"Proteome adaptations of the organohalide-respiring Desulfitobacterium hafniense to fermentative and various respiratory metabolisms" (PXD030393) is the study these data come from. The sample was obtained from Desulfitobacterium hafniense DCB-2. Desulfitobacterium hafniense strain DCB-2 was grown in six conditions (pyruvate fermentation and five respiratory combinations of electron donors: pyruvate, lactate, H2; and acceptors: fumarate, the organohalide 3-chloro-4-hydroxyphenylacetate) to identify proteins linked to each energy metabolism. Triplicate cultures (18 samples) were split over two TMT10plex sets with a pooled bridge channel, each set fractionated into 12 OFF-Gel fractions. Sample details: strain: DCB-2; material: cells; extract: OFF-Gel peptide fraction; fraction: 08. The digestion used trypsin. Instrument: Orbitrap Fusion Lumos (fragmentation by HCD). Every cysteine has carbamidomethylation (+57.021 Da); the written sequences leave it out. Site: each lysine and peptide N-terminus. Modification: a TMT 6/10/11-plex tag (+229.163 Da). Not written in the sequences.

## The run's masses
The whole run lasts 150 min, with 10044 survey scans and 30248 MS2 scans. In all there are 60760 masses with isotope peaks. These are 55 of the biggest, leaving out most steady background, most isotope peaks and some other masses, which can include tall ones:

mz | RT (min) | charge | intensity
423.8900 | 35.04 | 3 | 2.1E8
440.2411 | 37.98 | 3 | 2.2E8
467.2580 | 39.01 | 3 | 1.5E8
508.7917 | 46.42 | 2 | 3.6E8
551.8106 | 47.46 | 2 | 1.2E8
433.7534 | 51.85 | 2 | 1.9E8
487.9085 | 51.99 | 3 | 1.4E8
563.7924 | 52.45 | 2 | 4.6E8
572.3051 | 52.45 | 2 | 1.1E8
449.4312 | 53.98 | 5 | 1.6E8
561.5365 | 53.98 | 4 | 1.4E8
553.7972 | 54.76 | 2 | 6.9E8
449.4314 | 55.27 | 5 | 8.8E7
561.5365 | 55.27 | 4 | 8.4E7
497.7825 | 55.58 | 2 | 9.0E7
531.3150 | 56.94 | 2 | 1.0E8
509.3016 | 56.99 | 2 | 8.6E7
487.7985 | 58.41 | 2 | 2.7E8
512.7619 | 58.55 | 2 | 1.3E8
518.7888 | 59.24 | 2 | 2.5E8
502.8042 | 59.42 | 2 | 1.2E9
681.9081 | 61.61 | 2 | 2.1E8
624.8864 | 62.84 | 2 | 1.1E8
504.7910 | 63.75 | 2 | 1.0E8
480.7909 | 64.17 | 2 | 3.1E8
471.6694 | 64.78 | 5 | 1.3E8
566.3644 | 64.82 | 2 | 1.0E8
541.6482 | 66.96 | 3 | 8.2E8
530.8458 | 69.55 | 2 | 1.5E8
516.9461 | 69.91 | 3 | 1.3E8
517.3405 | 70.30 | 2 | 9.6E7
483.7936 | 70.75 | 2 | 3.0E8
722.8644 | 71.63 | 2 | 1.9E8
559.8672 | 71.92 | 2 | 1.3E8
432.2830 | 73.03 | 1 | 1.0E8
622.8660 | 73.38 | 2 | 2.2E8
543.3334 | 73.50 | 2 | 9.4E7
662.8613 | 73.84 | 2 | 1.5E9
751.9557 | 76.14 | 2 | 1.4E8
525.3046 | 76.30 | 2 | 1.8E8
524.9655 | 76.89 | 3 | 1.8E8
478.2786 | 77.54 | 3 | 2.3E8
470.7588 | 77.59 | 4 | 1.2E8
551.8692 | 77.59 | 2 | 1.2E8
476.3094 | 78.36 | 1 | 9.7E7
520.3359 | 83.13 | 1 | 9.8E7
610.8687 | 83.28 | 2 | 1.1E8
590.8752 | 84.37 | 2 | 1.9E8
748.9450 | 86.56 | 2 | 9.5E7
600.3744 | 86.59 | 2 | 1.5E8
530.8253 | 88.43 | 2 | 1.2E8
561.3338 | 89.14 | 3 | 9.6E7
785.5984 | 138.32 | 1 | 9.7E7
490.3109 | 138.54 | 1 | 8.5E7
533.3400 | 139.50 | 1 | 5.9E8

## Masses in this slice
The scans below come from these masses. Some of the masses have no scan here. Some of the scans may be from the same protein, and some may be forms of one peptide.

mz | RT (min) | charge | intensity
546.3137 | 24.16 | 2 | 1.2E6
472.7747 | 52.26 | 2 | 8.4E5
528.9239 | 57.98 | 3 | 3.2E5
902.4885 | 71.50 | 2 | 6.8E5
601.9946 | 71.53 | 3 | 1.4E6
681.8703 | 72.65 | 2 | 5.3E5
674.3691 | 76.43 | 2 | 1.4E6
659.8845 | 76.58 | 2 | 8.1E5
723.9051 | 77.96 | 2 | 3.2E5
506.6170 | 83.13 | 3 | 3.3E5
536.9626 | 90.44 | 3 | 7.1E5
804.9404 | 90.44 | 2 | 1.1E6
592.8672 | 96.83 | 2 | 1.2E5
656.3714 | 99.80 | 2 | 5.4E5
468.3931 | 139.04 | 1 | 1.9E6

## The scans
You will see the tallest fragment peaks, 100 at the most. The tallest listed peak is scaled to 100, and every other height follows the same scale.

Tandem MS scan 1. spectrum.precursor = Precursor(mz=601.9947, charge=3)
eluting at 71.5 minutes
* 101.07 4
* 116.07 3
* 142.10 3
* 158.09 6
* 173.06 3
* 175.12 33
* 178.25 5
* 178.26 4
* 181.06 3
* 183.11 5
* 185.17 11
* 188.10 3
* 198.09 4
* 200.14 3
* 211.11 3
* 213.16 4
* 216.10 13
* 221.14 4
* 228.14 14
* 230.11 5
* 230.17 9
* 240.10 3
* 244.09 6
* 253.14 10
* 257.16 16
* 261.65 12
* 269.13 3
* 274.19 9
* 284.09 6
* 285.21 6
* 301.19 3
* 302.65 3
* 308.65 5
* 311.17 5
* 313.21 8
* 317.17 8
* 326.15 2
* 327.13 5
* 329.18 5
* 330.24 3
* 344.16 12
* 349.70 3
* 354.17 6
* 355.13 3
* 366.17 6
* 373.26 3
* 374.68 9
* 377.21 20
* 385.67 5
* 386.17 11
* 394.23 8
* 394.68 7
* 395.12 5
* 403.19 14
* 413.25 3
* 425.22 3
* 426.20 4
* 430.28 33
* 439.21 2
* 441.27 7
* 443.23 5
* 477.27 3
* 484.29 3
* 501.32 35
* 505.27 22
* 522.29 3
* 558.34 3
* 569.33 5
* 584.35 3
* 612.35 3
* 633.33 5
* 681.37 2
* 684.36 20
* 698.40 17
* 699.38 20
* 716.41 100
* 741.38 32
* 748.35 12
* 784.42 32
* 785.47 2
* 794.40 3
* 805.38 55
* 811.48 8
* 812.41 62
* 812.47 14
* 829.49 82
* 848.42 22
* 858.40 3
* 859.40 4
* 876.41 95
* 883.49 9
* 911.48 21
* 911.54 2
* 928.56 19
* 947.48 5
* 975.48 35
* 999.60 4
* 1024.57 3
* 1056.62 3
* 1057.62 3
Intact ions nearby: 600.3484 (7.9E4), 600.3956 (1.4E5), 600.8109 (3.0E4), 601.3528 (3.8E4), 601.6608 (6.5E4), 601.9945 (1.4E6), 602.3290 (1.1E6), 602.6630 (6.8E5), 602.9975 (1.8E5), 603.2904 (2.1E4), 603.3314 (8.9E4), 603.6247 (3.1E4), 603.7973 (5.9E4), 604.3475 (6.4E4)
Proposed peptide: M(+15.99)QQDGAVINTAGVVR (prob. 99%)
Source protein: Methyl-accepting chemotaxis sensory transducer (Dhaf_0283, B8G0T2)
Fragment ions: 175.12 (y1 +R); 274.19 (y2 +V); 373.26 (y3 +V); 430.28 (y4 +G); 501.32 (y5 +A); 716.41 (y7 +NT); 829.49 (y8 +I); 928.56 (y9 +V); 999.60 (y10 +A); 1056.62 (y11 +G); 377.21 (b1 +M(+15.99)); 505.27 (b2 +Q); 633.33 (b3 +Q); 748.35 (b4 +D); 805.38 (b5 +G); 876.41 (b6 +A); 975.48 (b7 +V); 158.09 (y1-NH3); 257.16 (y2-NH3); 413.25 (y4-NH3); 484.29 (y5-NH3); 584.35 (y6-H2O); 698.40 (y7-H2O); 699.38 (y7-NH3); 349.70 (y7-H2O++); 811.48 (y8-H2O); 812.47 (y8-NH3); 911.54 (y9-NH3); 441.27 (b2-CH4SO); 569.33 (b3-CH4SO); 684.36 (b4-CH4SO); 741.38 (b5-CH4SO); 812.41 (b6-CH4SO); 858.40 (b6-H2O); 911.48 (b7-CH4SO); 1024.57 (b8-CH4SO); 477.27 (a2); 848.42 (a6); 947.48 (a7); 173.06 (DG internal); 185.17 (VI-CO internal); 188.10 (NT-CO internal); 198.09 (NT-H2O internal); 200.14 (IN-CO internal); 213.16 (VI internal); 216.10 (NT internal); 228.14 (IN internal); 230.11 (TAG internal); 244.09 (QD internal); 311.17 (INT-H2O internal); 329.18 (INT internal); 344.16 (NTAG internal); 101.07 (imm(Q)); 230.17 (tag ion); 1057.62 (y11 M+1)

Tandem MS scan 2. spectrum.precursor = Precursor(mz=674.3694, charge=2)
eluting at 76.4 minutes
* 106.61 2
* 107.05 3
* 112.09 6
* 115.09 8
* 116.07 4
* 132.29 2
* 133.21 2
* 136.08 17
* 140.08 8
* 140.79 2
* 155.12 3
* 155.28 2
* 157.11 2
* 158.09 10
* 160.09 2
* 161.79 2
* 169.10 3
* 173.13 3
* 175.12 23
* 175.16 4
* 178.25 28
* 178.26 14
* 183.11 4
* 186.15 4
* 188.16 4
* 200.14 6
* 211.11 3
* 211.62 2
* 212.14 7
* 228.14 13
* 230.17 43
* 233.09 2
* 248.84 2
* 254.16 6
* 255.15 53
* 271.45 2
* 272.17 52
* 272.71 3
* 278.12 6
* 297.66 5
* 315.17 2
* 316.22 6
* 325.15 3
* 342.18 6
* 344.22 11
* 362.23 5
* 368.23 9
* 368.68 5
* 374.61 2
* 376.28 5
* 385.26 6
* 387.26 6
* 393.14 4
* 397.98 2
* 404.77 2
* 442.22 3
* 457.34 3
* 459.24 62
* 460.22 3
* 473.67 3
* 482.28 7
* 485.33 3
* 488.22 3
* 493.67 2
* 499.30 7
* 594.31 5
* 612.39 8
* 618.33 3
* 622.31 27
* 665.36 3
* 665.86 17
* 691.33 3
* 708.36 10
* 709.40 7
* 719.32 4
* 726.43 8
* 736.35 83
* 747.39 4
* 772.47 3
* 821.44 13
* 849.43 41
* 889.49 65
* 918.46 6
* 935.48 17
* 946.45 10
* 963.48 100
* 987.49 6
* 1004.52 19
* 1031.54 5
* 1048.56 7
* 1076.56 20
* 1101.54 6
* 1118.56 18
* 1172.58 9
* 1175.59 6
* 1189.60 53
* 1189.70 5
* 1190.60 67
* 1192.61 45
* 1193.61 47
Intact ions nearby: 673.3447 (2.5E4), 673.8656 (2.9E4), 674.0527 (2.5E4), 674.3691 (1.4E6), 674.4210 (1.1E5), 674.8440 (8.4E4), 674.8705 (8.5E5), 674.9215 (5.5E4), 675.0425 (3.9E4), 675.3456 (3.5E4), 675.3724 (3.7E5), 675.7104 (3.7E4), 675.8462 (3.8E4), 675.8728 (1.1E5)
Proposed peptide: NDYNLNIPR (prob. 99%)
Source protein: site-specific DNA-methyltransferase (adenine-specific) (Dhaf_3954, B8FSH9)
Fragment ions: 175.12 (y1 +R); 272.17 (y2 +P); 385.26 (y3 +I); 499.30 (y4 +N); 612.39 (y5 +L); 726.43 (y6 +N); 889.49 (y7 +Y); 1004.52 (y8 +D); 344.22 (b1 +N); 459.24 (b2 +D); 622.31 (b3 +Y); 736.35 (b4 +N); 849.43 (b5 +L); 963.48 (b6 +N); 1076.56 (b7 +I); 157.11 (y1-H2O); 158.09 (y1-NH3); 254.16 (y2-H2O); 255.15 (y2-NH3); 368.23 (y3-NH3); 482.28 (y4-NH3); 709.40 (y6-NH3); 987.49 (y8-NH3); 442.22 (b2-NH3); 719.32 (b4-NH3); 946.45 (b6-NH3); 316.22 (a1); 594.31 (a3); 708.36 (a4); 821.44 (a5); 935.48 (a6); 1048.56 (a7); 665.36 (prec-H2O++); 665.86 (prec-NH3++); 200.14 (NL-CO internal); 228.14 (NL internal); 278.12 (YN internal); 342.18 (NLN internal); 393.14 (DYN internal); 112.09 (imm(R-NH3)); 136.08 (imm(Y)); 230.17 (tag ion)

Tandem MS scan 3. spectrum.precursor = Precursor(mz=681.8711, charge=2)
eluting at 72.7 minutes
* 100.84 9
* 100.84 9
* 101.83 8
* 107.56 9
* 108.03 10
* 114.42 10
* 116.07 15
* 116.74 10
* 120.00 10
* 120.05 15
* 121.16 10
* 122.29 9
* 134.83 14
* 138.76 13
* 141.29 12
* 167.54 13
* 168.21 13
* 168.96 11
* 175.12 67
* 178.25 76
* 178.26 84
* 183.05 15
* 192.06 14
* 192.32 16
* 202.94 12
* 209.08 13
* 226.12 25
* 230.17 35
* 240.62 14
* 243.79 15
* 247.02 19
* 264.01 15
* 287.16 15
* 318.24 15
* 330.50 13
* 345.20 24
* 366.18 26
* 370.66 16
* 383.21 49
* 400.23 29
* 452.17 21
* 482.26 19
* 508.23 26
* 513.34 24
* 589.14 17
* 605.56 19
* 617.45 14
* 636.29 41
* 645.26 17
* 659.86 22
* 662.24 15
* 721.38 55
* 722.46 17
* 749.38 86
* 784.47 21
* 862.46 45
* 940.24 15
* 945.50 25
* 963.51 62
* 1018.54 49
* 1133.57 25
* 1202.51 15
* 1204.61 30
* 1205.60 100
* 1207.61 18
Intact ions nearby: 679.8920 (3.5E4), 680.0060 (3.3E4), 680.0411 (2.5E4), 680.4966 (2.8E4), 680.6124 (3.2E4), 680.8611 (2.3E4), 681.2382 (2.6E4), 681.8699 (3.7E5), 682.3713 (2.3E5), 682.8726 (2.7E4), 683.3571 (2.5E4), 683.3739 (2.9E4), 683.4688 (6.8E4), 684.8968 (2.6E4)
Proposed peptide: DM(+31.99)AGLLTPQR (prob. 90%)
Source protein: Acetyl-CoA carboxylase, biotin carboxyl carrier protein (Dhaf_3508, B8FQ65)
Fragment ions: 175.12 (y1 +R); 400.23 (y3 +PQ); 784.47 (y7); 1018.54 (y9 +M(+31.99)A); 345.20 (b1 +D); 508.23 (b2 +M(+31.99)); 636.29 (b4 +AG); 749.38 (b5 +L); 862.46 (b6 +L); 963.51 (b7 +T); 383.21 (y3-NH3); 945.50 (b7-H2O); 721.38 (a5); 230.17 (tag ion)

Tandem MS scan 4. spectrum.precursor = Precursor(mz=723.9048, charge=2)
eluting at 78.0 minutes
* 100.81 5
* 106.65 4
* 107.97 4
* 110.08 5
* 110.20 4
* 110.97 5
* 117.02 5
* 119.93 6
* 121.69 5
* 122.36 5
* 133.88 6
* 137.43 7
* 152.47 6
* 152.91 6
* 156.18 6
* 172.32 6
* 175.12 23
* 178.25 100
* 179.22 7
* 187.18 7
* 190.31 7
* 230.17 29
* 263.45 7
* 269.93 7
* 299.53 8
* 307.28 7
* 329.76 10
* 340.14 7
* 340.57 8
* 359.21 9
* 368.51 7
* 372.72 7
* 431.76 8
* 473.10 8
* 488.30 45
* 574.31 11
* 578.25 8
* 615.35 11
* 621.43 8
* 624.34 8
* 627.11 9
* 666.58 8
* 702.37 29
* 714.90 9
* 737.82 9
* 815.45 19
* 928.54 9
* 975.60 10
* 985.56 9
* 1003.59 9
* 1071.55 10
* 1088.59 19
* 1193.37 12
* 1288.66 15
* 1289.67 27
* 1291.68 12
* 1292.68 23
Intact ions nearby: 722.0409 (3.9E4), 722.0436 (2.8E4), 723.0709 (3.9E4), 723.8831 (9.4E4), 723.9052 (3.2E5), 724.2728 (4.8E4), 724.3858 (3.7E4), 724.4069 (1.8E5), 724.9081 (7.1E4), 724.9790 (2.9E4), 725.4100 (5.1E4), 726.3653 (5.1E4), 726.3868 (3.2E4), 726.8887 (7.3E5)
Proposed peptide: ENTQIICIAR (prob. 80%); alternatively other (prob. 20%)
Source protein: Ribonuclease P protein component (rnpA, B8G0L6), if the peptide is right
Fragment ions: 175.12 (y1 +R); 1088.59 (y9); 359.21 (b1 +E); 574.31 (b3 +NT); 702.37 (b4 +Q); 815.45 (b5 +I); 928.54 (b6 +I); 1071.55 (b7-NH3); 714.90 (prec-H2O++); 230.17 (tag ion)

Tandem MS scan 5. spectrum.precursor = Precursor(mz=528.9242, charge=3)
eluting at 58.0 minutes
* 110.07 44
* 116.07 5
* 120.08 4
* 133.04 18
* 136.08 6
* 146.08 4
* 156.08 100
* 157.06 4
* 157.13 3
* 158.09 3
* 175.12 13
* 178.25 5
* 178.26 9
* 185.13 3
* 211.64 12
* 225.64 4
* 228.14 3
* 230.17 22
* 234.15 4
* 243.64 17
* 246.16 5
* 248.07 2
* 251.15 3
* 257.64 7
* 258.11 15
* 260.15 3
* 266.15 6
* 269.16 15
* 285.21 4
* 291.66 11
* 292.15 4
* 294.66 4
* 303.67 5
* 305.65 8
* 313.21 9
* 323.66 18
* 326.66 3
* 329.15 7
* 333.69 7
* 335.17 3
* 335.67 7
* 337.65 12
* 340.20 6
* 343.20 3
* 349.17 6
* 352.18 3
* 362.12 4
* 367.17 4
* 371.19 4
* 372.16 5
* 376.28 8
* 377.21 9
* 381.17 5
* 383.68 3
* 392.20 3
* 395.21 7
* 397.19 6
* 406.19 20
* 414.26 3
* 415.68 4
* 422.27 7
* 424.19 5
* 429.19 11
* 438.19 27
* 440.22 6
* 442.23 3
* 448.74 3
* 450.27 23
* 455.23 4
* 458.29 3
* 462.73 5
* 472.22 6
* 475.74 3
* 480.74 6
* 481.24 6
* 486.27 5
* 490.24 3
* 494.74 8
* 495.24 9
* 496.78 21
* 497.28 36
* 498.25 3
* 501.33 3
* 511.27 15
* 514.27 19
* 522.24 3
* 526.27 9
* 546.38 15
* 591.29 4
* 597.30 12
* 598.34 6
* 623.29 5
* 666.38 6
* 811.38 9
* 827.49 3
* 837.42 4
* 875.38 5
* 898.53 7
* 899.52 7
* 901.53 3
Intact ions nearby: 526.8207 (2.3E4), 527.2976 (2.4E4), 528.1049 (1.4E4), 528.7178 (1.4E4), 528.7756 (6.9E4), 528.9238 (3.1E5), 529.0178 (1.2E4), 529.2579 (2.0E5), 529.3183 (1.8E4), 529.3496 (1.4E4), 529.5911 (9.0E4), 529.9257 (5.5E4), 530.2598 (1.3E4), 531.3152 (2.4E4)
Proposed peptide: M(+15.99)HCSNLAADALH (prob. 99%)
Source protein: FeS cluster assembly scaffold protein NifU (Dhaf_3580, B8FQR0)
Fragment ions: 156.08 (y1 +H); 269.16 (y2 +L); 340.20 (y3 +A); 455.23 (y4 +D); 526.27 (y5 +A); 597.30 (y6 +A); 377.21 (b1 +M(+15.99)); 514.27 (b2 +H); 257.64 (b2++); 337.65 (b3++ +C); 381.17 (b4++ +S); 875.38 (b5 +N); 438.19 (b5++); 494.74 (b6++ +L); 623.29 (b9++ +AAD); 251.15 (y2-H2O); 450.27 (b2-CH4SO); 372.16 (b4-H2O++); 811.38 (b5-CH4SO); 429.19 (b5-H2O++); 486.27 (a2); 258.11 (AAD internal); 329.15 (AADA internal); 362.12 (CSN internal); 371.19 (LAAD internal); 110.07 (imm(H)); 133.04 (imm(C(cam))); 230.17 (tag ion); 495.24 (b6++ M+1)

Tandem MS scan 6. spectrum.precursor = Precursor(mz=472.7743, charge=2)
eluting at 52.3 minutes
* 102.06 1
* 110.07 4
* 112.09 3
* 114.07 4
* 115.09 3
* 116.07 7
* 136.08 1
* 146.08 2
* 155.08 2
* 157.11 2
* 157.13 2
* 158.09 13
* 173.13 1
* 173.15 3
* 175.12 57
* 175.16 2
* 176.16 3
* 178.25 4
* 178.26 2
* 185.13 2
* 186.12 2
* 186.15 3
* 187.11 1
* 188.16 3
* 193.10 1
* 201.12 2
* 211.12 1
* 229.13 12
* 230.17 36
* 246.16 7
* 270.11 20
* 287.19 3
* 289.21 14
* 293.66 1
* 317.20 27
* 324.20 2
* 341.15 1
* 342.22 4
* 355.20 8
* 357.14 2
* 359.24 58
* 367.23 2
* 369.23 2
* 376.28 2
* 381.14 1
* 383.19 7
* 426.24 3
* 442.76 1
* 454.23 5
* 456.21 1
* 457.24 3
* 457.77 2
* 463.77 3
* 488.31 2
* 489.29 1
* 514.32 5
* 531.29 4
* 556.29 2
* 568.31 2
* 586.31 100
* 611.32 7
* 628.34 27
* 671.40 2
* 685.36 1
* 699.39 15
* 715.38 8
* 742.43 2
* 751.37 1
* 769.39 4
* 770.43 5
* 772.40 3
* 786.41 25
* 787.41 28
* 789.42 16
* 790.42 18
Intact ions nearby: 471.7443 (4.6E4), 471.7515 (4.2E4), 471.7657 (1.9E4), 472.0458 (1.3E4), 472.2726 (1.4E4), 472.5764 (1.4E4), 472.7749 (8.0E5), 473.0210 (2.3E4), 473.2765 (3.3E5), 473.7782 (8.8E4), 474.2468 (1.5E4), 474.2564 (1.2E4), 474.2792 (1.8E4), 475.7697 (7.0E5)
Proposed peptide: SPGDIAR (prob. 75%); alternatively other (prob. 25%)
Source protein: Flagellar M-ring protein (Dhaf_4150, B8FTR6), if the peptide is right
Fragment ions: 175.12 (y1 +R); 246.16 (y2 +A); 359.24 (y3 +I); 531.29 (y5 +GD); 628.34 (y6 +P); 317.20 (b1 +S); 586.31 (b4 +PGD); 699.39 (b5 +I); 770.43 (b6 +A); 157.11 (y1-H2O); 158.09 (y1-NH3); 229.13 (y2-NH3); 342.22 (y3-NH3); 457.24 (y4-NH3); 611.32 (y6-NH3); 289.21 (a1); 671.40 (a5); 742.43 (a6); 463.77 (prec-H2O++); 155.08 (PG internal); 157.13 (IA-CO internal); 185.13 (IA internal); 270.11 (PGD internal); 383.19 (PGDI internal); 454.23 (PGDIA internal); 112.09 (imm(R-NH3)); 230.17 (tag ion)

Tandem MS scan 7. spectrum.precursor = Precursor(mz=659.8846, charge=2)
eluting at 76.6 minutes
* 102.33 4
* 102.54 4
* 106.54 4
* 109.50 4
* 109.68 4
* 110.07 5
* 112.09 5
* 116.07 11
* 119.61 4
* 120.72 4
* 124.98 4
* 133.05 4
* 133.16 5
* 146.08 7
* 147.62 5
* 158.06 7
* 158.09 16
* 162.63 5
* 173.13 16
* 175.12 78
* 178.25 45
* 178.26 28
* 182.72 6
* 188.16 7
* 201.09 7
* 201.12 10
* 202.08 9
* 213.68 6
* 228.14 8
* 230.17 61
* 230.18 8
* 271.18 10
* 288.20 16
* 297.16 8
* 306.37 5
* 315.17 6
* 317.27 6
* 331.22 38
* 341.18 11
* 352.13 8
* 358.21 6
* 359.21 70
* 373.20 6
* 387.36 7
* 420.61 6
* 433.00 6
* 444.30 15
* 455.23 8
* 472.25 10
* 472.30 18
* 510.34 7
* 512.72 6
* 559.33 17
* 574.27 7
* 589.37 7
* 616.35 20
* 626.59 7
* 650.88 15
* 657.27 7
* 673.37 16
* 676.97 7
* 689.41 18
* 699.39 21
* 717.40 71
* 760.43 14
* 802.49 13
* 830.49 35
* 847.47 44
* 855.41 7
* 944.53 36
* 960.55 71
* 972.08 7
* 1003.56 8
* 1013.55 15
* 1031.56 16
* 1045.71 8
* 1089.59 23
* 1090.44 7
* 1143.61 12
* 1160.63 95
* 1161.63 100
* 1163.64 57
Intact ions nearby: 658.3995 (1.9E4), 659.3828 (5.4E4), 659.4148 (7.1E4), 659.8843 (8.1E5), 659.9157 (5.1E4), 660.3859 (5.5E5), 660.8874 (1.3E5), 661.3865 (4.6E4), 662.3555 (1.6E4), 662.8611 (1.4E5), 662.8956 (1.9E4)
Proposed peptide: EISGTINSLR (prob. 99%)
Source protein: Putative GTP-binding protein (Dhaf_4738, B8FYY1)
Fragment ions: 175.12 (y1 +R); 288.20 (y2 +L); 760.43 (y7); 847.47 (y8 +S); 960.55 (y9 +I); 359.21 (b1 +E); 472.30 (b2 +I); 559.33 (b3 +S); 616.35 (b4 +G); 717.40 (b5 +T); 830.49 (b6 +I); 944.53 (b7 +N); 1031.56 (b8 +S); 158.09 (y1-NH3); 271.18 (y2-NH3); 358.21 (y3-NH3); 472.25 (y4-NH3); 699.39 (b5-H2O); 1013.55 (b8-H2O); 331.22 (a1); 444.30 (a2); 689.41 (a5); 802.49 (a6); 1003.56 (a8); 650.88 (prec-H2O++); 173.13 (IS-CO internal); 201.12 (IS internal); 202.08 (NS internal); 228.14 (IN internal); 297.16 (INS-H2O internal); 315.17 (INS internal); 112.09 (imm(R-NH3)); 230.17 (tag ion)

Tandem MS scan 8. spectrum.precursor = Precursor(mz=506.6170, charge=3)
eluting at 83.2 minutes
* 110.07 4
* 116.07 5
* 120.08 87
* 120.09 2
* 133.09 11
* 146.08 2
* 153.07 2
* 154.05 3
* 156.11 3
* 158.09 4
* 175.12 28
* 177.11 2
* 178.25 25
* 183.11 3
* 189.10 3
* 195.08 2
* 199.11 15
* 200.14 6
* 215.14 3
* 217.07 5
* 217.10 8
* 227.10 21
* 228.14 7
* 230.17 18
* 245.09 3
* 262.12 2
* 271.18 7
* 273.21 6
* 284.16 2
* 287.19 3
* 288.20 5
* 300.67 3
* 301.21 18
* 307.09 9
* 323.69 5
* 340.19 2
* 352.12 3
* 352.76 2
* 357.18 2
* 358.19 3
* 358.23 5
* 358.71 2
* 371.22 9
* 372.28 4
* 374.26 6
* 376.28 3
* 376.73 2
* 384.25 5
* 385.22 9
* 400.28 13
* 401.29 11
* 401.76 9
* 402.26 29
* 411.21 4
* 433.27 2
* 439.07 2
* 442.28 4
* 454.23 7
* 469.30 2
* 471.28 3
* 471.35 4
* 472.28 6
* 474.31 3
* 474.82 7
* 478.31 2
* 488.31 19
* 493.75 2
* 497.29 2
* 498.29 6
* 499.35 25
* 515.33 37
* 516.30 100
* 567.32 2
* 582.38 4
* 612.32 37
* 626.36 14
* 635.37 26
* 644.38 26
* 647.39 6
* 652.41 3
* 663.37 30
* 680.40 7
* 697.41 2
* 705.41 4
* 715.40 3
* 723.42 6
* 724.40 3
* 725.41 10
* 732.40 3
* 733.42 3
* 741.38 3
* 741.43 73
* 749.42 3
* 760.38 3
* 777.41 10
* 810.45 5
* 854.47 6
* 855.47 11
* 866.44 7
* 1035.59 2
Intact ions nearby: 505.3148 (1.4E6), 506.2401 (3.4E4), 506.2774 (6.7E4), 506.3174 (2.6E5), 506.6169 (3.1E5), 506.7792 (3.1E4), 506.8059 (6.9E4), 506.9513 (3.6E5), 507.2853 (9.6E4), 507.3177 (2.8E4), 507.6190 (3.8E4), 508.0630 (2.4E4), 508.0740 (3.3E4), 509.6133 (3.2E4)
Proposed peptide: ATNFNPEINIR (prob. 99%)
Source protein: Saccharopine dehydrogenase (Dhaf_1555, B8FP80)
Fragment ions: 175.12 (y1 +R); 288.20 (y2 +I); 515.33 (y4 +IN); 644.38 (y5 +E); 741.43 (y6 +P); 371.22 (y6++); 855.47 (y7 +N); 301.21 (b1 +A); 402.26 (b2 +T); 516.30 (b3 +N); 663.37 (b4 +F); 777.41 (b5 +N); 158.09 (y1-NH3); 271.18 (y2-NH3); 385.22 (y3-NH3); 626.36 (y5-H2O); 723.42 (y6-H2O); 724.40 (y6-NH3); 384.25 (b2-H2O); 498.29 (b3-H2O); 760.38 (b5-NH3); 273.21 (a1); 374.26 (a2); 488.31 (a3); 635.37 (a4); 749.42 (a5); 199.11 (PE-CO internal); 200.14 (IN-CO internal); 227.10 (PE internal); 228.14 (IN internal); 262.12 (NF internal); 340.19 (PEI internal); 357.18 (EIN internal); 454.23 (NPEI internal); 567.32 (PEINI internal); 120.08 (imm(F)); 230.17 (tag ion)

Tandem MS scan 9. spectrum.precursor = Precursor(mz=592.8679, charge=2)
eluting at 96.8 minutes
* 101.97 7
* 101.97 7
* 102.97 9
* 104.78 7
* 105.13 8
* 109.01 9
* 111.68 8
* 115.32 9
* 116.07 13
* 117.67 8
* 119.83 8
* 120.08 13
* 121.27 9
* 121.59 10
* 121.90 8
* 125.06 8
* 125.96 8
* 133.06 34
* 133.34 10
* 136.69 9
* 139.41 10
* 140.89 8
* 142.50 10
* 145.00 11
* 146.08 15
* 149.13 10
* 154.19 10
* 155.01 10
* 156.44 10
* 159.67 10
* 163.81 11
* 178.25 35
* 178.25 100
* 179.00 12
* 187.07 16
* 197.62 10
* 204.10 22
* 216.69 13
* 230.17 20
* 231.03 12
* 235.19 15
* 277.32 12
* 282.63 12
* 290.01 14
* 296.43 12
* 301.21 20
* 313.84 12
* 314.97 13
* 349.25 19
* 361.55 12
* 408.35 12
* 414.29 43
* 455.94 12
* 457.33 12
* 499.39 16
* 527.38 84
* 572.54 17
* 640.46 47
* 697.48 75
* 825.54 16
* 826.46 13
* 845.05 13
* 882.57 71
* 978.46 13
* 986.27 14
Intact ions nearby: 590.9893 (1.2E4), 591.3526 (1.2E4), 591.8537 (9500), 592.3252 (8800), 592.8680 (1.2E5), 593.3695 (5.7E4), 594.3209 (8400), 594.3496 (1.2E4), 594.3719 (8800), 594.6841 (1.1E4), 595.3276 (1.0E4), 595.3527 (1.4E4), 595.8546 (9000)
Proposed peptide: ALIIGAGGVAN (prob. 99%)
Source protein: Saccharopine dehydrogenase (Dhaf_1555, B8FP80)
Fragment ions: 133.06 (y1 +N); 204.10 (y2 +A); 301.21 (b1 +A); 414.29 (b2 +L); 527.38 (b3 +I); 640.46 (b4 +I); 697.48 (b5 +G); 825.54 (b7 +AG); 882.57 (b8 +G); 187.07 (y2-NH3); 499.39 (a3); 230.17 (tag ion)

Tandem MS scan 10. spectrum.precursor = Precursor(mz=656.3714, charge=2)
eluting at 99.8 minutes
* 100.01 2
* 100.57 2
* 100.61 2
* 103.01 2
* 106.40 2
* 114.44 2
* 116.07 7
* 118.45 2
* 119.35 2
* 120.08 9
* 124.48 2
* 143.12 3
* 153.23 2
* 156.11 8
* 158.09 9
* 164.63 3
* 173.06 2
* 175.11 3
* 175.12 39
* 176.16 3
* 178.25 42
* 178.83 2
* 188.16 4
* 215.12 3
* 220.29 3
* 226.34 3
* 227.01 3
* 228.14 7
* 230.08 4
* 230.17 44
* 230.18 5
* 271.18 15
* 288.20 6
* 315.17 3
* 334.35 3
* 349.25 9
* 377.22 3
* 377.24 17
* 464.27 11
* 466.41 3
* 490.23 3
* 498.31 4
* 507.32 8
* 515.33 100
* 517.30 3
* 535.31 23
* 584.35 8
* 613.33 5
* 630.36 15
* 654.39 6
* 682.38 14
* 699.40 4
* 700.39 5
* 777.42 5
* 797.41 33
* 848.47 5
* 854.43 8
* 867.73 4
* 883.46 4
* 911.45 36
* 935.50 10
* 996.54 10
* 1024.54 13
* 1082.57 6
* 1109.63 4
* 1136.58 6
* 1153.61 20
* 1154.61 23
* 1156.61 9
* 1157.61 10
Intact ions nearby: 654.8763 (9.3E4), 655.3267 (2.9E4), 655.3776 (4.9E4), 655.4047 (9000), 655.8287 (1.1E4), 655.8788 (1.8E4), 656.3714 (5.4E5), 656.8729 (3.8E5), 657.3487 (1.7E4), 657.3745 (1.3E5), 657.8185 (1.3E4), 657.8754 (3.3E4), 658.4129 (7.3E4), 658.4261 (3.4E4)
Proposed peptide: FSAFN(+0.98)GGILR (prob. 99%)
Source protein: Inner-membrane translocator (Dhaf_2829, B8FXD4)
Fragment ions: 175.12 (y1 +R); 288.20 (y2 +L); 515.33 (y5 +GGI); 630.36 (y6 +N(+0.98)); 777.42 (y7 +F); 848.47 (y8 +A); 935.50 (y9 +S); 377.24 (b1 +F); 464.27 (b2 +S); 535.31 (b3 +A); 682.38 (b4 +F); 797.41 (b5 +N(+0.98)); 854.43 (b6 +G); 911.45 (b7 +G); 1024.54 (b8 +I); 158.09 (y1-NH3); 271.18 (y2-NH3); 498.31 (y5-NH3); 613.33 (y6-NH3); 517.30 (b3-H2O); 349.25 (a1); 507.32 (a3); 654.39 (a4); 883.46 (a7); 996.54 (a8); 173.06 (N(+0.98)G internal); 228.14 (GGI internal); 230.08 (N(+0.98)GG internal); 120.08 (imm(F)); 230.17 (tag ion)

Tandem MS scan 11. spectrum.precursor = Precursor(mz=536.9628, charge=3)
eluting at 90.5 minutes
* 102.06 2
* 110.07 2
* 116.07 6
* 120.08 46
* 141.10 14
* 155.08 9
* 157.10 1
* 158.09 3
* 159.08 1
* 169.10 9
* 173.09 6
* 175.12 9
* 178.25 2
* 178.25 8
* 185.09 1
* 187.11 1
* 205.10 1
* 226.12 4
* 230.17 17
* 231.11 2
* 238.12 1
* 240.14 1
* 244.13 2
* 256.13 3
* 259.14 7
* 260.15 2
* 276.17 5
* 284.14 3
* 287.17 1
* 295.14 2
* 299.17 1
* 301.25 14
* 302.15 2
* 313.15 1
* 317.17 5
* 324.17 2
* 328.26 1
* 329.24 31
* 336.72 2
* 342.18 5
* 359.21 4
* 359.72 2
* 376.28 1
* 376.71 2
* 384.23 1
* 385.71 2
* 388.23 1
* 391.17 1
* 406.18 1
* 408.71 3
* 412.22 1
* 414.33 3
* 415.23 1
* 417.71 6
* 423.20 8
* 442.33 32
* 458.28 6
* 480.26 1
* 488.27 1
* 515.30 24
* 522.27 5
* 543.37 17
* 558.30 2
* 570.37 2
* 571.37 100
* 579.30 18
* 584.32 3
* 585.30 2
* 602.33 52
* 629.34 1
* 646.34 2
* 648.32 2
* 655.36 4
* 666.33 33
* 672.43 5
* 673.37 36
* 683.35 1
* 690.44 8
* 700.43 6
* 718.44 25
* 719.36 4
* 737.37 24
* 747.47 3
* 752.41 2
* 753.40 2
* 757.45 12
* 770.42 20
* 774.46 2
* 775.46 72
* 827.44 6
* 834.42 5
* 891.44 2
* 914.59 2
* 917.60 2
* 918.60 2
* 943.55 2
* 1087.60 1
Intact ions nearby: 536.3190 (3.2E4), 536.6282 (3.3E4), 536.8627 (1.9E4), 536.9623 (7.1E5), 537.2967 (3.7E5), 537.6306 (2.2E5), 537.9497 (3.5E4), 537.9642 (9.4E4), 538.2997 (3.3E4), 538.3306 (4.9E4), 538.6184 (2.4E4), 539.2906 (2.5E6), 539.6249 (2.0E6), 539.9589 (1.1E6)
Proposed peptide: VLEFGPASGVM(+15.99)TR (prob. 99%)
Source protein: Methyltransferase type 12 (Dhaf_4464, B8FVR5)
Fragment ions: 175.12 (y1 +R); 276.17 (y2 +T); 423.20 (y3 +M(+15.99)); 522.27 (y4 +V); 579.30 (y5 +G); 666.33 (y6 +S); 737.37 (y7 +A); 834.42 (y8 +P); 417.71 (y8++); 891.44 (y9 +G); 329.24 (b1 +V); 442.33 (b2 +L); 571.37 (b3 +E); 718.44 (b4 +F); 775.46 (b5 +G); 943.55 (b7 +PA); 1087.60 (b9 +SG); 158.09 (y1-NH3); 259.14 (y2-NH3); 359.21 (y3-CH4SO); 406.18 (y3-NH3); 458.28 (y4-CH4SO); 515.30 (y5-CH4SO); 602.33 (y6-CH4SO); 648.32 (y6-H2O); 673.37 (y7-CH4SO); 719.36 (y7-H2O); 770.42 (y8-CH4SO); 385.71 (y8-CH4SO++); 408.71 (y8-H2O++); 827.44 (y9-CH4SO); 700.43 (b4-H2O); 757.45 (b5-H2O); 301.25 (a1); 414.33 (a2); 543.37 (a3); 690.44 (a4); 747.47 (a5); 141.10 (PA-CO internal); 155.08 (GP internal); 157.10 (GV internal); 159.08 (AS internal); 169.10 (PA internal); 205.10 (FG internal); 226.12 (GPA internal); 238.12 (PAS-H2O internal); 244.13 (SGV internal); 256.13 (PAS internal); 313.15 (GPAS internal); 391.17 (SGVM(+15.99) internal); 412.22 (PASGV internal); 102.06 (imm(E)); 120.08 (imm(F)); 230.17 (tag ion)

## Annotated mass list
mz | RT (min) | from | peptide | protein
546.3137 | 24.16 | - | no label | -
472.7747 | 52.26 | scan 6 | SPGDIAR (uncertain) | Flagellar M-ring protein (B8FTR6), if the peptide is right
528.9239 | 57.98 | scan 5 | M(+15.99)HCSNLAADALH | FeS cluster assembly scaffold protein NifU (B8FQR0)
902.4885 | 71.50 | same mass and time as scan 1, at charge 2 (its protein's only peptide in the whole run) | M(+15.99)QQDGAVINTAGVVR | Methyl-accepting chemotaxis sensory transducer (B8G0T2) (rests on one peptide)
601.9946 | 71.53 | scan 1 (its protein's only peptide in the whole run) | M(+15.99)QQDGAVINTAGVVR | Methyl-accepting chemotaxis sensory transducer (B8G0T2) (rests on one peptide)
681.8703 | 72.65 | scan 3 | DM(+31.99)AGLLTPQR | Acetyl-CoA carboxylase, biotin carboxyl carrier protein (B8FQ65)
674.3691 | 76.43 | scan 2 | NDYNLNIPR | site-specific DNA-methyltransferase (adenine-specific) (B8FSH9)
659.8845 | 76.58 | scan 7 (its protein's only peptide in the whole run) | EISGTINSLR | Putative GTP-binding protein (B8FYY1) (rests on one peptide)
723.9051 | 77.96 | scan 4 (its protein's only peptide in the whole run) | ENTQIICIAR (uncertain) | rnpA, if the peptide is right (rests on one peptide)
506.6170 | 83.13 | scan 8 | ATNFNPEINIR | Saccharopine dehydrogenase (B8FP80)
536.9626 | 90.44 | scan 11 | VLEFGPASGVM(+15.99)TR | Methyltransferase type 12 (B8FVR5)
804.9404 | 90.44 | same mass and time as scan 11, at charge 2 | VLEFGPASGVM(+15.99)TR | Methyltransferase type 12 (B8FVR5)
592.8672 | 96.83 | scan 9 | ALIIGAGGVAN | Saccharopine dehydrogenase (B8FP80)
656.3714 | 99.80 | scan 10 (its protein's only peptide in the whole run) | FSAFN(+0.98)GGILR | Inner-membrane translocator (B8FXD4) (rests on one peptide)
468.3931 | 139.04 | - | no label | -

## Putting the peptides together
- Scans 8 and 9: 2 peptides of Saccharopine dehydrogenase (Dhaf_1555, B8FP80). These scans cover residues 4-14 and 179-189 of its 401 residues.